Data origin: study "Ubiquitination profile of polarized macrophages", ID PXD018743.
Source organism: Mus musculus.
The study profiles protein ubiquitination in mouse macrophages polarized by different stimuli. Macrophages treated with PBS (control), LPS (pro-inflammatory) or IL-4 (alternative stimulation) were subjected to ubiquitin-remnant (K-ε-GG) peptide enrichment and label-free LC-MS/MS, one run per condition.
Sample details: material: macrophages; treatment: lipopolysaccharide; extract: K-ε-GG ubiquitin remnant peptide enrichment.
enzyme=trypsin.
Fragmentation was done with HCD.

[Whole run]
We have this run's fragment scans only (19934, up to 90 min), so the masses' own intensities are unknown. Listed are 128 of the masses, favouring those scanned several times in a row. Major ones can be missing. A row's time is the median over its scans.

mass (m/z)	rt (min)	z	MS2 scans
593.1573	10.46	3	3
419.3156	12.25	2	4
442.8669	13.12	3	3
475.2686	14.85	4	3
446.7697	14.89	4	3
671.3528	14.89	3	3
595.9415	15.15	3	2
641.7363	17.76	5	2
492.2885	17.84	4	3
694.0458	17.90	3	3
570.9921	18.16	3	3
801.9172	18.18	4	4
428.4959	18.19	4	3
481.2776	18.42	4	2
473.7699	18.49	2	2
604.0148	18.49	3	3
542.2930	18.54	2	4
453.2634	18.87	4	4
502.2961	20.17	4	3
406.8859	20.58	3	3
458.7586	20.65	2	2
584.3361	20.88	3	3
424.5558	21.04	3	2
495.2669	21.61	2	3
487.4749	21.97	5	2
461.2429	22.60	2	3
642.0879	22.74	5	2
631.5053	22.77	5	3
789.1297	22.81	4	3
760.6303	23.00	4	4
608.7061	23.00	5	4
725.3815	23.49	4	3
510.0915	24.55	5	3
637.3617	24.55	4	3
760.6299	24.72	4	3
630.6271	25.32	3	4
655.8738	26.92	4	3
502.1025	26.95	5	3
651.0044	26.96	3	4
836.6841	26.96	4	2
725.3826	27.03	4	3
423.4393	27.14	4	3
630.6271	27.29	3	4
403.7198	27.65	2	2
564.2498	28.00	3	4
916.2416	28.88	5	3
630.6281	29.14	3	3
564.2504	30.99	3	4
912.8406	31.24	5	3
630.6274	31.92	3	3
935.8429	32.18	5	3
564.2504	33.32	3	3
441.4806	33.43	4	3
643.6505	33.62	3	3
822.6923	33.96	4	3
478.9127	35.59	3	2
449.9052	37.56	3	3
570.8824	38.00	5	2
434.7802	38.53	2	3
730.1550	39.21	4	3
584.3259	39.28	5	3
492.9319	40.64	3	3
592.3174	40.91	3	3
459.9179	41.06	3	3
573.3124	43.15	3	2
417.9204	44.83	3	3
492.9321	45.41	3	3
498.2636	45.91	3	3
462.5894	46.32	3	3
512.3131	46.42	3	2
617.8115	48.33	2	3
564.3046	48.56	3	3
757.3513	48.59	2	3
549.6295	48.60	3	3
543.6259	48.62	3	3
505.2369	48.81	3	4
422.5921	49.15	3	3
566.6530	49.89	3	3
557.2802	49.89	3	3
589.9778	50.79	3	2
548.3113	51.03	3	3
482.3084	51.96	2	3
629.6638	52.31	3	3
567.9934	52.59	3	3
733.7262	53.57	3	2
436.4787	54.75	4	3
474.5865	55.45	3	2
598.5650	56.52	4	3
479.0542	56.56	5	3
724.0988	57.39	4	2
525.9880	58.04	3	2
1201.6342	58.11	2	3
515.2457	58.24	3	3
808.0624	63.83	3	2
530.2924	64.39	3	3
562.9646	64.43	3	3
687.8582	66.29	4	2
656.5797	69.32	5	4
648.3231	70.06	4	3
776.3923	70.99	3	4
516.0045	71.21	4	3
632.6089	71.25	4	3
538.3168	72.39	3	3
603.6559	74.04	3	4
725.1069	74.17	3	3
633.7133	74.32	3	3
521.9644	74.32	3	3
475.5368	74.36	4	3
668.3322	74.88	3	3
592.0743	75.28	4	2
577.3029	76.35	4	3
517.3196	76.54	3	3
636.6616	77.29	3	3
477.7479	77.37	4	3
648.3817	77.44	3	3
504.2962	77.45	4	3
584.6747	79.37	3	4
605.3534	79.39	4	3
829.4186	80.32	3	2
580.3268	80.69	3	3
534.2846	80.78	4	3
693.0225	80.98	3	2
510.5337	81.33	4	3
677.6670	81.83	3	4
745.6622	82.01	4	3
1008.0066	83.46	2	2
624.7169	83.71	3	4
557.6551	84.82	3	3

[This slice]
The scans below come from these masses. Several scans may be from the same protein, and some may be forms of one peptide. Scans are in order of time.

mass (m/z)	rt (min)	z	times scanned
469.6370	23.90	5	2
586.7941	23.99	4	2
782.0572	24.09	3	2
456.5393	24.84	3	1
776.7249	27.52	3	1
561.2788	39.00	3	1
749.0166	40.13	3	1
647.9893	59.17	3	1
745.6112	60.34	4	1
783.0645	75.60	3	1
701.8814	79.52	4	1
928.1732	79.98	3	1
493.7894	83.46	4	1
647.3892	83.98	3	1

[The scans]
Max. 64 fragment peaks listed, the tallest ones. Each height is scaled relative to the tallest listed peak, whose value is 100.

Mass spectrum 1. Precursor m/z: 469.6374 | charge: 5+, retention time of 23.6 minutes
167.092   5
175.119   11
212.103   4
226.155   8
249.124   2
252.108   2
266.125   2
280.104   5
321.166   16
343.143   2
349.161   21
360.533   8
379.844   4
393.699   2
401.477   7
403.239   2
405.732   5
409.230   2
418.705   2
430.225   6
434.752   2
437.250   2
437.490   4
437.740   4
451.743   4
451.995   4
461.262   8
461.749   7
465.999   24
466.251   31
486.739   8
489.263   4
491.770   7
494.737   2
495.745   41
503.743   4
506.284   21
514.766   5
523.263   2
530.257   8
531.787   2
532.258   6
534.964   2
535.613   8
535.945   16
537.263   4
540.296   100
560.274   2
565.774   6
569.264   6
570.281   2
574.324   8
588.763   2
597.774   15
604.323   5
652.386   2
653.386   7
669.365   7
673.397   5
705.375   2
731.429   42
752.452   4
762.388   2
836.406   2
Interpretation: MPGGPKPGGGPGM[+15.9949]GAPGGHPKPPHR (95%)
Source protein: Splicing factor, proline- and glutamine-rich (Sfpq, Q8VIJ6)
Explained peaks: 175.119 = y1+; 212.103 = int. PGG; 226.155 = int. PK; 252.108 = int. GGH; 343.143 = b4+; 349.161 = int. PGGH; 360.533 = y10+++; 409.230 = y3+; 418.705 = b10++; 434.752 = y7++; 437.250 = int. PGGPK; 486.739 = b12-H2O++; 489.263 = y4-NH3+; 491.770 = y9++; 495.745 = b12++; 506.284 = y4+; 531.787 = y10-NH3++; 540.296 = y10++; 569.264 = b13++; 588.763 = b14-H2O++; 597.774 = b14++; 604.323 = y12++; 731.429 = y6+; 836.406 = b10+

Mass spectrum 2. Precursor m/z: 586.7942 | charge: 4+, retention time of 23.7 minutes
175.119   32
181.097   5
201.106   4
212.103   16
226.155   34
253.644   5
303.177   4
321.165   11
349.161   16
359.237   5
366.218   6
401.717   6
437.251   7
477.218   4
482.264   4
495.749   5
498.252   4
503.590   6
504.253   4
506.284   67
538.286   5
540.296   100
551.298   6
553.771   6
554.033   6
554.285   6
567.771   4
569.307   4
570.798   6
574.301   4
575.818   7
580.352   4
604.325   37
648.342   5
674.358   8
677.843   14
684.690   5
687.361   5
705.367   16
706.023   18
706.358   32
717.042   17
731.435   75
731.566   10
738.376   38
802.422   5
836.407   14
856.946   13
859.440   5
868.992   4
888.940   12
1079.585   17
The same neutral mass as scan 1, in a different charge state and at about the same time. Recurring here: that scan's b10+, b12++, y1+, y4+, y6+, y10++ and y12++.
Interpretation: MPGGPKPGGGPGM[+15.9949]GAPGGHPKPPHR (99%)
Source protein: Splicing factor, proline- and glutamine-rich (Sfpq, Q8VIJ6)
Explained peaks: 175.119 = y1+; 201.106 = a2+; 212.103 = int. PGG; 226.155 = int. PK; 253.644 = y4++; 349.161 = int. PGGH; 366.218 = y6++; 437.251 = int. PGGPK; 495.749 = b12++; 503.590 = y15+++; 506.284 = y4+; 540.296 = y10++; 554.033 = y24++++; 554.285 = y24++++ isotope; 570.798 = precursor-CH4SO++++; 575.818 = y11++; 604.325 = y12++; 674.358 = y14-CH4SO++; 677.843 = y13++; 706.023 = y23+++; 706.358 = y14++; 731.435 = y6+; 738.376 = y24+++; 836.407 = b10+; 856.946 = y19-CH4SO++; 888.940 = y19++; 1079.585 = y10+

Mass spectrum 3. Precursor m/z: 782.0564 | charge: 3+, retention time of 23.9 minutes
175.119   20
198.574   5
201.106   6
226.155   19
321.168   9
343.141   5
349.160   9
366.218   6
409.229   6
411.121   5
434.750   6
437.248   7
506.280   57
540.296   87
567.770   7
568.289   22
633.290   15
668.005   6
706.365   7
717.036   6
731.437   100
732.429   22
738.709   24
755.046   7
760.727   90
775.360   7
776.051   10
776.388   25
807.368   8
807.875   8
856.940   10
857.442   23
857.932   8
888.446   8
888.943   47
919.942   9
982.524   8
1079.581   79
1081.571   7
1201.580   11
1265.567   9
Same neutral mass as scan 2, at another charge and at about the same time. Recurring here: scan 2's y1+, y4+, y6+, y6++, y10+, y10++ and y19++.
Interpretation: MPGGPKPGGGPGM[+15.9949]GAPGGHPKPPHR (90%)
Source protein: Splicing factor, proline- and glutamine-rich (Sfpq, Q8VIJ6)
Explained peaks: 175.119 = y1+; 201.106 = a2+; 226.155 = int. PK; 343.141 = b4+; 349.160 = int. PGGH; 366.218 = y6++; 409.229 = y3+; 434.750 = y7++; 437.248 = int. PGGPK; 506.280 = y4+; 540.296 = y10++; 568.289 = b6+; 633.290 = b15++; 731.437 = y6+; 760.727 = precursor-CH4SO+++; 776.051 = precursor-H2O+++; 776.388 = precursor-NH3+++; 807.368 = b19++; 807.875 = b19++ isotope; 856.940 = y19-CH4SO++; 888.943 = y19++; 919.942 = b21++; 982.524 = y9+; 1079.581 = y10+; 1201.580 = b15-CH4SO+; 1265.567 = b15+

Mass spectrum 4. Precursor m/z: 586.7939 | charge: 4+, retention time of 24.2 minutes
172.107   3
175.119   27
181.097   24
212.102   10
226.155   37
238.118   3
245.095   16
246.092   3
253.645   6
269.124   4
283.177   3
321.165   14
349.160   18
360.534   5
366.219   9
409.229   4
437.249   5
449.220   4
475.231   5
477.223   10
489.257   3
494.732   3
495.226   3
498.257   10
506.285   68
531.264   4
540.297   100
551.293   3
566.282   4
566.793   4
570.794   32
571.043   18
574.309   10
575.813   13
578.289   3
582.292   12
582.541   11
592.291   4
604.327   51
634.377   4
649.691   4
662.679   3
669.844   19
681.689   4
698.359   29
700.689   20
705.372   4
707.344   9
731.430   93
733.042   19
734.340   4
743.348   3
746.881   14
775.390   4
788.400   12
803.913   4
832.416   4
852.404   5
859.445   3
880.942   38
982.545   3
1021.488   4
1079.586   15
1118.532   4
Same neutral mass as scan 3, at another charge and at about the same time. A modification may sit on another residue here, which would move the fragments between the two sites. Recurring here: that scan's y1+, y3+, y4+, y6+, y6++, y9+, y10+ and y10++.
Interpretation: M[+15.9949]PGGPKPGGGPGMGAPGGHPKPPHR (98%)
Source protein: Splicing factor, proline- and glutamine-rich (Sfpq, Q8VIJ6)
Explained peaks: 175.119 = y1+; 181.097 = b2-CH4SO+; 212.102 = int. PGG; 226.155 = int. PK; 238.118 = b3-CH4SO+; 245.095 = b2+; 246.092 = int. GMG; 253.645 = y4++; 269.124 = int. PGGG; 283.177 = int. GPK; 349.160 = int. PGGH; 360.534 = y10+++; 366.219 = y6++; 409.229 = y3+; 437.249 = int. PGGPK; 475.231 = b11++; 489.257 = y4-NH3+; 494.732 = b12-H2O++; 495.226 = b12-NH3++; 498.257 = y15+++; 506.285 = y4+; 540.297 = y10++; 566.282 = b6-H2O+; 570.794 = precursor-CH4SO++++; 571.043 = precursor-CH4SO++++ isotope; 574.309 = int. PGGHPK; 575.813 = y11++; 582.292 = precursor-H2O++++; 582.541 = precursor-NH3++++; 604.327 = y12++; 634.377 = y5+; 662.679 = y21+++; 669.844 = y13++; 681.689 = y22+++; 698.359 = y14++; 700.689 = y23+++; 731.430 = y6+; 733.042 = y24+++; 746.881 = y15++; 775.390 = y16++; 788.400 = b10-CH4SO+; 803.913 = y17++; 832.416 = y18++; 852.404 = b10+; 880.942 = y19++; 982.545 = y9+; 1079.586 = y10+

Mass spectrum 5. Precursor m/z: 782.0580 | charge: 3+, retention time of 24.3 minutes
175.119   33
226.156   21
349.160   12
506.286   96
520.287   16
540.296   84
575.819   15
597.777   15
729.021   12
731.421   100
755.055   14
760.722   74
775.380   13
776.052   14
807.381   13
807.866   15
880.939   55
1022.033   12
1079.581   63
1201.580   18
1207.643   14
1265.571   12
Same neutral mass as scan 1, in a different charge state. A modification may sit on another residue here, which would move the fragments between the two sites. Recurring here: scan 1's b14++, y1+, y4+, y6+ and y10++.
Interpretation: M[+15.9949]PGGPKPGGGPGMGAPGGHPKPPHR (90%)
Source protein: Splicing factor, proline- and glutamine-rich (Sfpq, Q8VIJ6)
Explained peaks: 175.119 = y1+; 226.156 = int. PK; 349.160 = int. PGGH; 506.286 = y4+; 520.287 = b6-CH4SO+; 540.296 = y10++; 575.819 = y11++; 597.777 = b14++; 731.421 = y6+; 760.722 = precursor-CH4SO+++; 775.380 = y16++; 776.052 = precursor-H2O+++; 807.381 = b19++; 880.939 = y19++; 1022.033 = y22++; 1079.581 = y10+; 1201.580 = b15-CH4SO+; 1207.643 = y12+; 1265.571 = b15+

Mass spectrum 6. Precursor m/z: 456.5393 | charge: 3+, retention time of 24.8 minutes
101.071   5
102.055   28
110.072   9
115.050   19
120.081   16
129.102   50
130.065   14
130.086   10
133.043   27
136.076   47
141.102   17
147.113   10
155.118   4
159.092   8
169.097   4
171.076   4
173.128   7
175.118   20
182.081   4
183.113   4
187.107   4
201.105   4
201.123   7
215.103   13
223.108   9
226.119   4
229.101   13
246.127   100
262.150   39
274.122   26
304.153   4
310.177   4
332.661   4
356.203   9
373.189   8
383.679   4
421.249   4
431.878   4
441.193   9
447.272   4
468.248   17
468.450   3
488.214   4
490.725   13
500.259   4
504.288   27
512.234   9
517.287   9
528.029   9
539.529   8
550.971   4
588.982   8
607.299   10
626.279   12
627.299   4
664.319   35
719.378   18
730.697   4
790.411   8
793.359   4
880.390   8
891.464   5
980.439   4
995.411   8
Interpretation: C[+57.0215]IVDSEC[+57.0215]K[+114.0429]SR (99%)
Source protein: Short transient receptor potential channel 4-associated protein (Trpc4ap, Q9JLV2)
Explained peaks: 102.055 = imm. E; 133.043 = a1+; 175.118 = y1+; 246.127 = a2+; 262.150 = y2+; 274.122 = b2+; 332.661 = y4++; 373.189 = b3+; 488.214 = b4+; 504.288 = y3+; 664.319 = y4+; 793.359 = y5+; 880.390 = y6+; 995.411 = y7+

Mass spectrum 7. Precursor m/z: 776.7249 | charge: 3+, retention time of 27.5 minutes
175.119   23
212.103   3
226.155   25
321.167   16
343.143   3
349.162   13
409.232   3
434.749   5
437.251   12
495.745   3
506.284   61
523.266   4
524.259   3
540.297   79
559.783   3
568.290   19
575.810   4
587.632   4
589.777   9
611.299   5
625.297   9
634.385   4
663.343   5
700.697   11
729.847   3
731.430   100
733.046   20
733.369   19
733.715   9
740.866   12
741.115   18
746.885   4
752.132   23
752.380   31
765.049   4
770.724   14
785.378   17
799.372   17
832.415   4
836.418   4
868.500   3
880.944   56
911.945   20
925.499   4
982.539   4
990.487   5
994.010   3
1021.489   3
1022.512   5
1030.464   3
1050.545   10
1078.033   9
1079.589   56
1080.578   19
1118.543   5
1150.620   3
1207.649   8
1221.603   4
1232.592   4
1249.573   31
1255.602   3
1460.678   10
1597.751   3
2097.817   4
Compared with scan 4, the neutral mass is about 15.99 Da lighter. Shared peaks include that scan's y10+, y10++, y11++, y15++, y18++, y19++, y23+++ and y24+++. Shifted by that mass: that scan's b10+ to 836.418.
Interpretation: MPGGPKPGGGPGMGAPGGHPKPPHR (95%)
Source protein: Splicing factor, proline- and glutamine-rich (Sfpq, Q8VIJ6)
Explained peaks: 175.119 = y1+; 212.103 = int. PGG; 226.155 = int. PK; 343.143 = b4+; 349.162 = int. PGGH; 409.232 = y3+; 434.749 = y7++; 437.251 = int. PGGPK; 495.745 = b12++; 506.284 = y4+; 540.297 = y10++; 568.290 = b6+; 575.810 = y11++; 589.777 = b14++; 625.297 = b15++; 634.385 = y5+; 700.697 = y23+++; 731.430 = y6+; 733.046 = y24+++; 746.885 = y15++; 770.724 = precursor-H2O+++; 799.372 = b19++; 832.415 = y18++; 836.418 = b10+; 868.500 = y7+; 880.944 = y19++; 911.945 = b21++; 925.499 = y8+; 982.539 = y9+; 990.487 = b12+; 1050.545 = y23++; 1079.589 = y10+; 1150.620 = y11+; 1207.649 = y12+; 1249.573 = b15+; 1460.678 = b18+; 1597.751 = b19+

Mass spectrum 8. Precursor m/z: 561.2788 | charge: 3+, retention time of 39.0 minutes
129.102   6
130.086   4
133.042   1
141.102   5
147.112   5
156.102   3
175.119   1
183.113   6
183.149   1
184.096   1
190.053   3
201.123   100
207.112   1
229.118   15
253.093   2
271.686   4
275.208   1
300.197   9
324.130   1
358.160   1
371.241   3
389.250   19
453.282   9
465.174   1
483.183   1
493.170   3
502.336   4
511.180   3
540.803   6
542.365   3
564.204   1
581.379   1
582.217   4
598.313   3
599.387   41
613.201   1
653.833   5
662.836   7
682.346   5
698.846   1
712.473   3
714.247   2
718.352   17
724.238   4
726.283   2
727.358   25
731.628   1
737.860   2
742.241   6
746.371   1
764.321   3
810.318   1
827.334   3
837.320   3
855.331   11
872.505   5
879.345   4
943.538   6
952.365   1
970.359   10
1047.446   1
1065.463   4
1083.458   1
Interpretation: DLEEDHAC[+57.0215]IPIK[+114.0429]K (99%)
Source protein: Elongation factor 2 (Eef2, P58252)
Explained peaks: 129.102 = y1-H2O+; 130.086 = y1-NH3+; 133.042 = imm. C(cam); 147.112 = y1+; 201.123 = a2+; 229.118 = b2+; 253.093 = int. DH; 300.197 = y4++; 324.130 = int. DHA; 358.160 = b3+; 371.241 = y2-H2O+; 389.250 = y2+; 453.282 = int. PIK[+114.0429]; 502.336 = y3+; 511.180 = int. EEDH; 540.803 = y8++; 581.379 = y4-H2O+; 598.313 = y9++; 599.387 = y4+; 653.833 = y10-H2O++; 662.836 = y10++; 712.473 = y5+; 718.352 = y11-H2O++; 727.358 = y11++; 810.318 = b7+; 872.505 = y6+; 943.538 = y7+; 970.359 = b8+

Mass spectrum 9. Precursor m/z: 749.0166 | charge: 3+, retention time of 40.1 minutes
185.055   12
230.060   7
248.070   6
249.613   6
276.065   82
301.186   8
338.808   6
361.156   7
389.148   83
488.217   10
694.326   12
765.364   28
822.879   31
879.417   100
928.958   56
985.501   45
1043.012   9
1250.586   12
Interpretation: C[+57.0215]DLVLDAAHEK[+114.0429]STESSSGPK (90%); else C[+57.0215]DLVLDAAHEKSTESSSGPK[+114.0429] (10%)
These differ only in where the modification sits.
Source protein: Ataxin-2 (Atxn2, O70305)
Explained peaks (first sequence): 248.070 = a2+; 276.065 = b2+; 301.186 = y3+; 361.156 = a3+; 389.148 = b3+; 488.217 = b4+; 694.326 = y12++; 765.364 = y14++; 822.879 = y15++; 879.417 = y9+; 928.958 = y17++; 985.501 = y18++; 1043.012 = y19++; 1250.586 = y11+

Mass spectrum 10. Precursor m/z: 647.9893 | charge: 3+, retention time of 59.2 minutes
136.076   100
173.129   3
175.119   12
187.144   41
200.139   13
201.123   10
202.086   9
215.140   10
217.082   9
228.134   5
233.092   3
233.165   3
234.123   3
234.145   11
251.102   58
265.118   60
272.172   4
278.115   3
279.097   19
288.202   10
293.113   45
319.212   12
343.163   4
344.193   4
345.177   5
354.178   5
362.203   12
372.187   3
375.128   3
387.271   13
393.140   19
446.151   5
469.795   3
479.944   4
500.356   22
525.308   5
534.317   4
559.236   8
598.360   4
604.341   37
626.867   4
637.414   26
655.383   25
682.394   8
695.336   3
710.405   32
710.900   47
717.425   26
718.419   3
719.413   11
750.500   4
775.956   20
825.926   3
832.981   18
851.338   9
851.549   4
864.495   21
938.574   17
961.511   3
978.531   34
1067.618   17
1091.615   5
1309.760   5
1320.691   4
Interpretation: YELSENDLNFIK[+114.0429]QSK (99%)
Source protein: Elongation factor 2 (Eef2, P58252)
Explained peaks: 136.076 = imm. Y; 234.145 = y2+; 265.118 = a2+; 293.113 = b2+; 343.163 = int. NDL; 344.193 = y3-H2O+; 345.177 = y3-NH3+; 362.203 = y3+; 446.151 = int. SEND; 604.341 = y4+; 717.425 = y5+; 851.338 = b7+; 864.495 = y6+; 961.511 = y7-NH3+; 978.531 = y7+; 1091.615 = y8+; 1320.691 = y10+

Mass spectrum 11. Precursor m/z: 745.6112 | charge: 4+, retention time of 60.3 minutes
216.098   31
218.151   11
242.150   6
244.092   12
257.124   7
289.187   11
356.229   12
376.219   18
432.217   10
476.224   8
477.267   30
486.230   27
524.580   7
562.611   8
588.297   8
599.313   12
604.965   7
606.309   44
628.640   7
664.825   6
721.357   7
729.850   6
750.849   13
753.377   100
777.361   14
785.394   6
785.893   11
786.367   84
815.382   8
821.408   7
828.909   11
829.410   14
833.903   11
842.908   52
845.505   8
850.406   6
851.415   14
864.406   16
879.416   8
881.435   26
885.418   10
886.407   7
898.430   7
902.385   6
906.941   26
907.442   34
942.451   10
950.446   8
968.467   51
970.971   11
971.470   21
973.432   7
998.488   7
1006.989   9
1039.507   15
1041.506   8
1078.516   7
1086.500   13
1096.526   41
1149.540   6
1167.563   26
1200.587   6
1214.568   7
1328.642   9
Interpretation: DQK[+114.0429]LSELDDRADALQAGASQFETSAAK (99%)
Source protein: Vesicle-associated membrane protein 2 (Vamp2, P63044) (or a close relative)
Explained peaks: 216.098 = a2+; 218.151 = y2+; 242.150 = int. LQ; 244.092 = b2+; 257.124 = int. QAG; 289.187 = y3+; 356.229 = int. K[+114.0429]L; 376.219 = y4+; 432.217 = y8-H2O++; 476.224 = y9-NH3++; 477.267 = y5+; 486.230 = b3+; 524.580 = b13+++; 588.297 = y6-H2O+; 599.313 = b4+; 604.965 = b15+++; 606.309 = y6+; 628.640 = b16+++; 750.849 = b12++; 753.377 = y7+; 777.361 = b13-H2O++; 786.367 = b13++; 815.382 = b6+; 833.903 = b14-H2O++; 842.908 = b14++; 864.406 = y8-NH3+; 881.435 = y8+; 898.430 = b15-NH3++; 906.941 = b15++; 907.442 = b15++ isotope; 942.451 = b16++; 968.467 = y9+; 970.971 = b17++; 971.470 = b17++ isotope; 1039.507 = y10+; 1078.516 = y11-H2O+; 1096.526 = y11+; 1167.563 = y12+

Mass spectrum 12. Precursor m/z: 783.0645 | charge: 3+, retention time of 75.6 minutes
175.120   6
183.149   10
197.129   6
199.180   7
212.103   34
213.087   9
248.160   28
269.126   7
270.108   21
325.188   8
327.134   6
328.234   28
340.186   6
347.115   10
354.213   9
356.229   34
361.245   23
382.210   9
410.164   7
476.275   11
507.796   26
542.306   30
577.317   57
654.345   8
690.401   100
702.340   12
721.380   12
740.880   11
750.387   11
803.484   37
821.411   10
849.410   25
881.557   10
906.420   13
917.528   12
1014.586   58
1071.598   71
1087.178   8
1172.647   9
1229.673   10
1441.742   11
Interpretation: K[+114.0429]IWC[+57.0215]FGPDGTGPNILTDITK (99%)
Source protein: Elongation factor 2 (Eef2, P58252)
Explained peaks: 212.103 = int. PN; 213.087 = int. PD; 248.160 = y2+; 269.126 = int. GPN; 270.108 = int. GPD; 325.188 = int. PNI; 328.234 = a2+; 347.115 = int. WC[+57.0215]; 356.229 = b2+; 361.245 = y3+; 382.210 = int. GPNI; 476.275 = y4+; 507.796 = y9++; 542.306 = b3+; 577.317 = y5+; 654.345 = int. PNILTD; 690.401 = y6+; 702.340 = b4+; 721.380 = y14++; 740.880 = y15-H2O++; 803.484 = y7+; 821.411 = a5+; 849.410 = b5+; 906.420 = b6+; 917.528 = y8+; 1014.586 = y9+; 1071.598 = y10+; 1172.647 = y11+; 1229.673 = y12+; 1441.742 = y14+

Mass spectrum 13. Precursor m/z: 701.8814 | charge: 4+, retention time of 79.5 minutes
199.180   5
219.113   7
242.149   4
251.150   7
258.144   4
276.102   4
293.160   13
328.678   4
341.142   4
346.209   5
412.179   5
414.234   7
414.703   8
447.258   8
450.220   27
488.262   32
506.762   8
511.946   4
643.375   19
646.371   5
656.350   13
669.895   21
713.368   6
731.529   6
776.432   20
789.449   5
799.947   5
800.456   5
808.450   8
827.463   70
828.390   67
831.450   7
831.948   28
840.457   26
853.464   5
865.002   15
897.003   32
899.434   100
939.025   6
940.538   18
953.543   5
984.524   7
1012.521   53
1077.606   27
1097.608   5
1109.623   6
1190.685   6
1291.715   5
Interpretation: RW[+31.9898]LPAGDALLQM[+15.9949]ITIHLPSPVTAQK (85%); else other (15%)
Source protein: Elongation factor 2 (Eef2, P58252)
Explained peaks: 242.149 = int. LQ; 251.150 = int. IH; 258.144 = y2-NH3+; 276.102 = int. QM[+15.9949]; 293.160 = b4++; 328.678 = b5++; 341.142 = int. PAGD; 346.209 = y3+; 412.179 = int. PAGDA; 414.234 = y8++; 414.703 = b7++; 447.258 = y4+; 450.220 = b8++; 488.262 = b3+; 506.762 = b9++; 643.375 = y6+; 646.371 = y12++; 656.350 = b5+; 713.368 = b6+; 776.432 = y14++; 827.463 = y8+; 828.390 = b7+; 831.450 = y15-H2O++; 831.948 = y15-NH3++; 840.457 = y15++; 865.002 = y16-CH4SO++; 897.003 = y16++; 899.434 = b8+; 940.538 = y9+; 953.543 = y17++; 984.524 = a9+; 1012.521 = b9+; 1077.606 = y10+; 1190.685 = y11+; 1291.715 = y12+

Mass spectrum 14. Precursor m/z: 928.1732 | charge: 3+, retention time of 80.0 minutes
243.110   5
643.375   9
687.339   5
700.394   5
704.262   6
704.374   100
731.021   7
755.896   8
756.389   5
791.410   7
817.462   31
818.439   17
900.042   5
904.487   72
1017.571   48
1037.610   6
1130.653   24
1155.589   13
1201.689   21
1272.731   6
Interpretation: K[+114.0429]SLSLGPSAAEINQAALLSIPGFVER (90%)
Source protein: Short transient receptor potential channel 4-associated protein (Trpc4ap, Q9JLV2)
Explained peaks: 243.110 = int. NQ; 643.375 = b5+; 687.339 = y6-NH3+; 700.394 = b6+; 704.374 = y6+; 755.896 = b14++; 791.410 = b15++; 817.462 = y7+; 904.487 = y8+; 1017.571 = y9+; 1130.653 = y10+; 1155.589 = b11+; 1201.689 = y11+; 1272.731 = y12+

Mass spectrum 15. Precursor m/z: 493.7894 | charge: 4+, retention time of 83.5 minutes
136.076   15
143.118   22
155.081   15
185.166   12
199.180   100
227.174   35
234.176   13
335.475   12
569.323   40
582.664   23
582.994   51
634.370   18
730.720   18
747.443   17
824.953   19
Interpretation: LIPGLNNLFDKLIW[+31.9898]RK (35%); else other (65%)
Source protein: Short transient receptor potential channel 4-associated protein (Trpc4ap, Q9JLV2), if the peptide is right
Explained peaks: 155.081 = int. PG; 199.180 = a2+; 227.174 = b2+; 569.323 = y8++; 582.664 = y14+++; 634.370 = y4+; 747.443 = y5+; 824.953 = y13++

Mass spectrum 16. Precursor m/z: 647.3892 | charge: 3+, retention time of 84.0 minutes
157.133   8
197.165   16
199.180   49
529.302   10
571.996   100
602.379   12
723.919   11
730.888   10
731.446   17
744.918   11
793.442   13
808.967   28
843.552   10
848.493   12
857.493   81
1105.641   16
Interpretation: LIPGLNNLFDKLIWRK (90%)
Source protein: Short transient receptor potential channel 4-associated protein (Trpc4ap, Q9JLV2)
Explained peaks: 199.180 = a2+; 571.996 = y14+++; 602.379 = y4+; 723.919 = y11++; 808.967 = y13++; 843.552 = y6+; 848.493 = y14-H2O++; 857.493 = y14++; 1105.641 = y8+

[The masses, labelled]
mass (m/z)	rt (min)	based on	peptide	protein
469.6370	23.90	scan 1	MPGGPKPGGGPGM[+15.9949]GAPGGHPKPPHR	Sfpq
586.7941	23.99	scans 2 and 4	MPGGPKPGGGPGM[+15.9949]GAPGGHPKPPHR	Sfpq
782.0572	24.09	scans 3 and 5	M[+15.9949]PGGPKPGGGPGMGAPGGHPKPPHR	Sfpq
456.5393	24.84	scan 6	C[+57.0215]IVDSEC[+57.0215]K[+114.0429]SR	Trpc4ap
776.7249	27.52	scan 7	MPGGPKPGGGPGMGAPGGHPKPPHR	Sfpq
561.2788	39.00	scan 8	DLEEDHAC[+57.0215]IPIK[+114.0429]K	Eef2
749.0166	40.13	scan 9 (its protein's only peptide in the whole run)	C[+57.0215]DLVLDAAHEK[+114.0429]STESSSGPK (site uncertain)	Atxn2 (rests on one peptide)
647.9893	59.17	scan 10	YELSENDLNFIK[+114.0429]QSK	Eef2
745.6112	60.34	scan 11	DQK[+114.0429]LSELDDRADALQAGASQFETSAAK	Vamp2 (or a close relative)
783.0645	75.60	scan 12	K[+114.0429]IWC[+57.0215]FGPDGTGPNILTDITK	Eef2
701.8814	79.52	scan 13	RW[+31.9898]LPAGDALLQM[+15.9949]ITIHLPSPVTAQK	Eef2
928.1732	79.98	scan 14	K[+114.0429]SLSLGPSAAEINQAALLSIPGFVER	Trpc4ap
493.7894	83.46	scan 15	LIPGLNNLFDKLIW[+31.9898]RK (only a guess)	Trpc4ap, if the peptide is right
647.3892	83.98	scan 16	LIPGLNNLFDKLIWRK	Trpc4ap

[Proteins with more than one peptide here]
- Scans 6, 14 and 16: 3 peptides of Short transient receptor potential channel 4-associated protein (Trpc4ap, Q9JLV2). These scans cover residues 275-300, 416-431 and 567-576 of its 797 residues. Scan 15 may belong here too.
- Scans 8, 10, 12 and 13: 4 peptides of Elongation factor 2 (Eef2, P58252). These scans cover residues 79-93, 342-366, 560-572 and 648-667 of its 858 residues.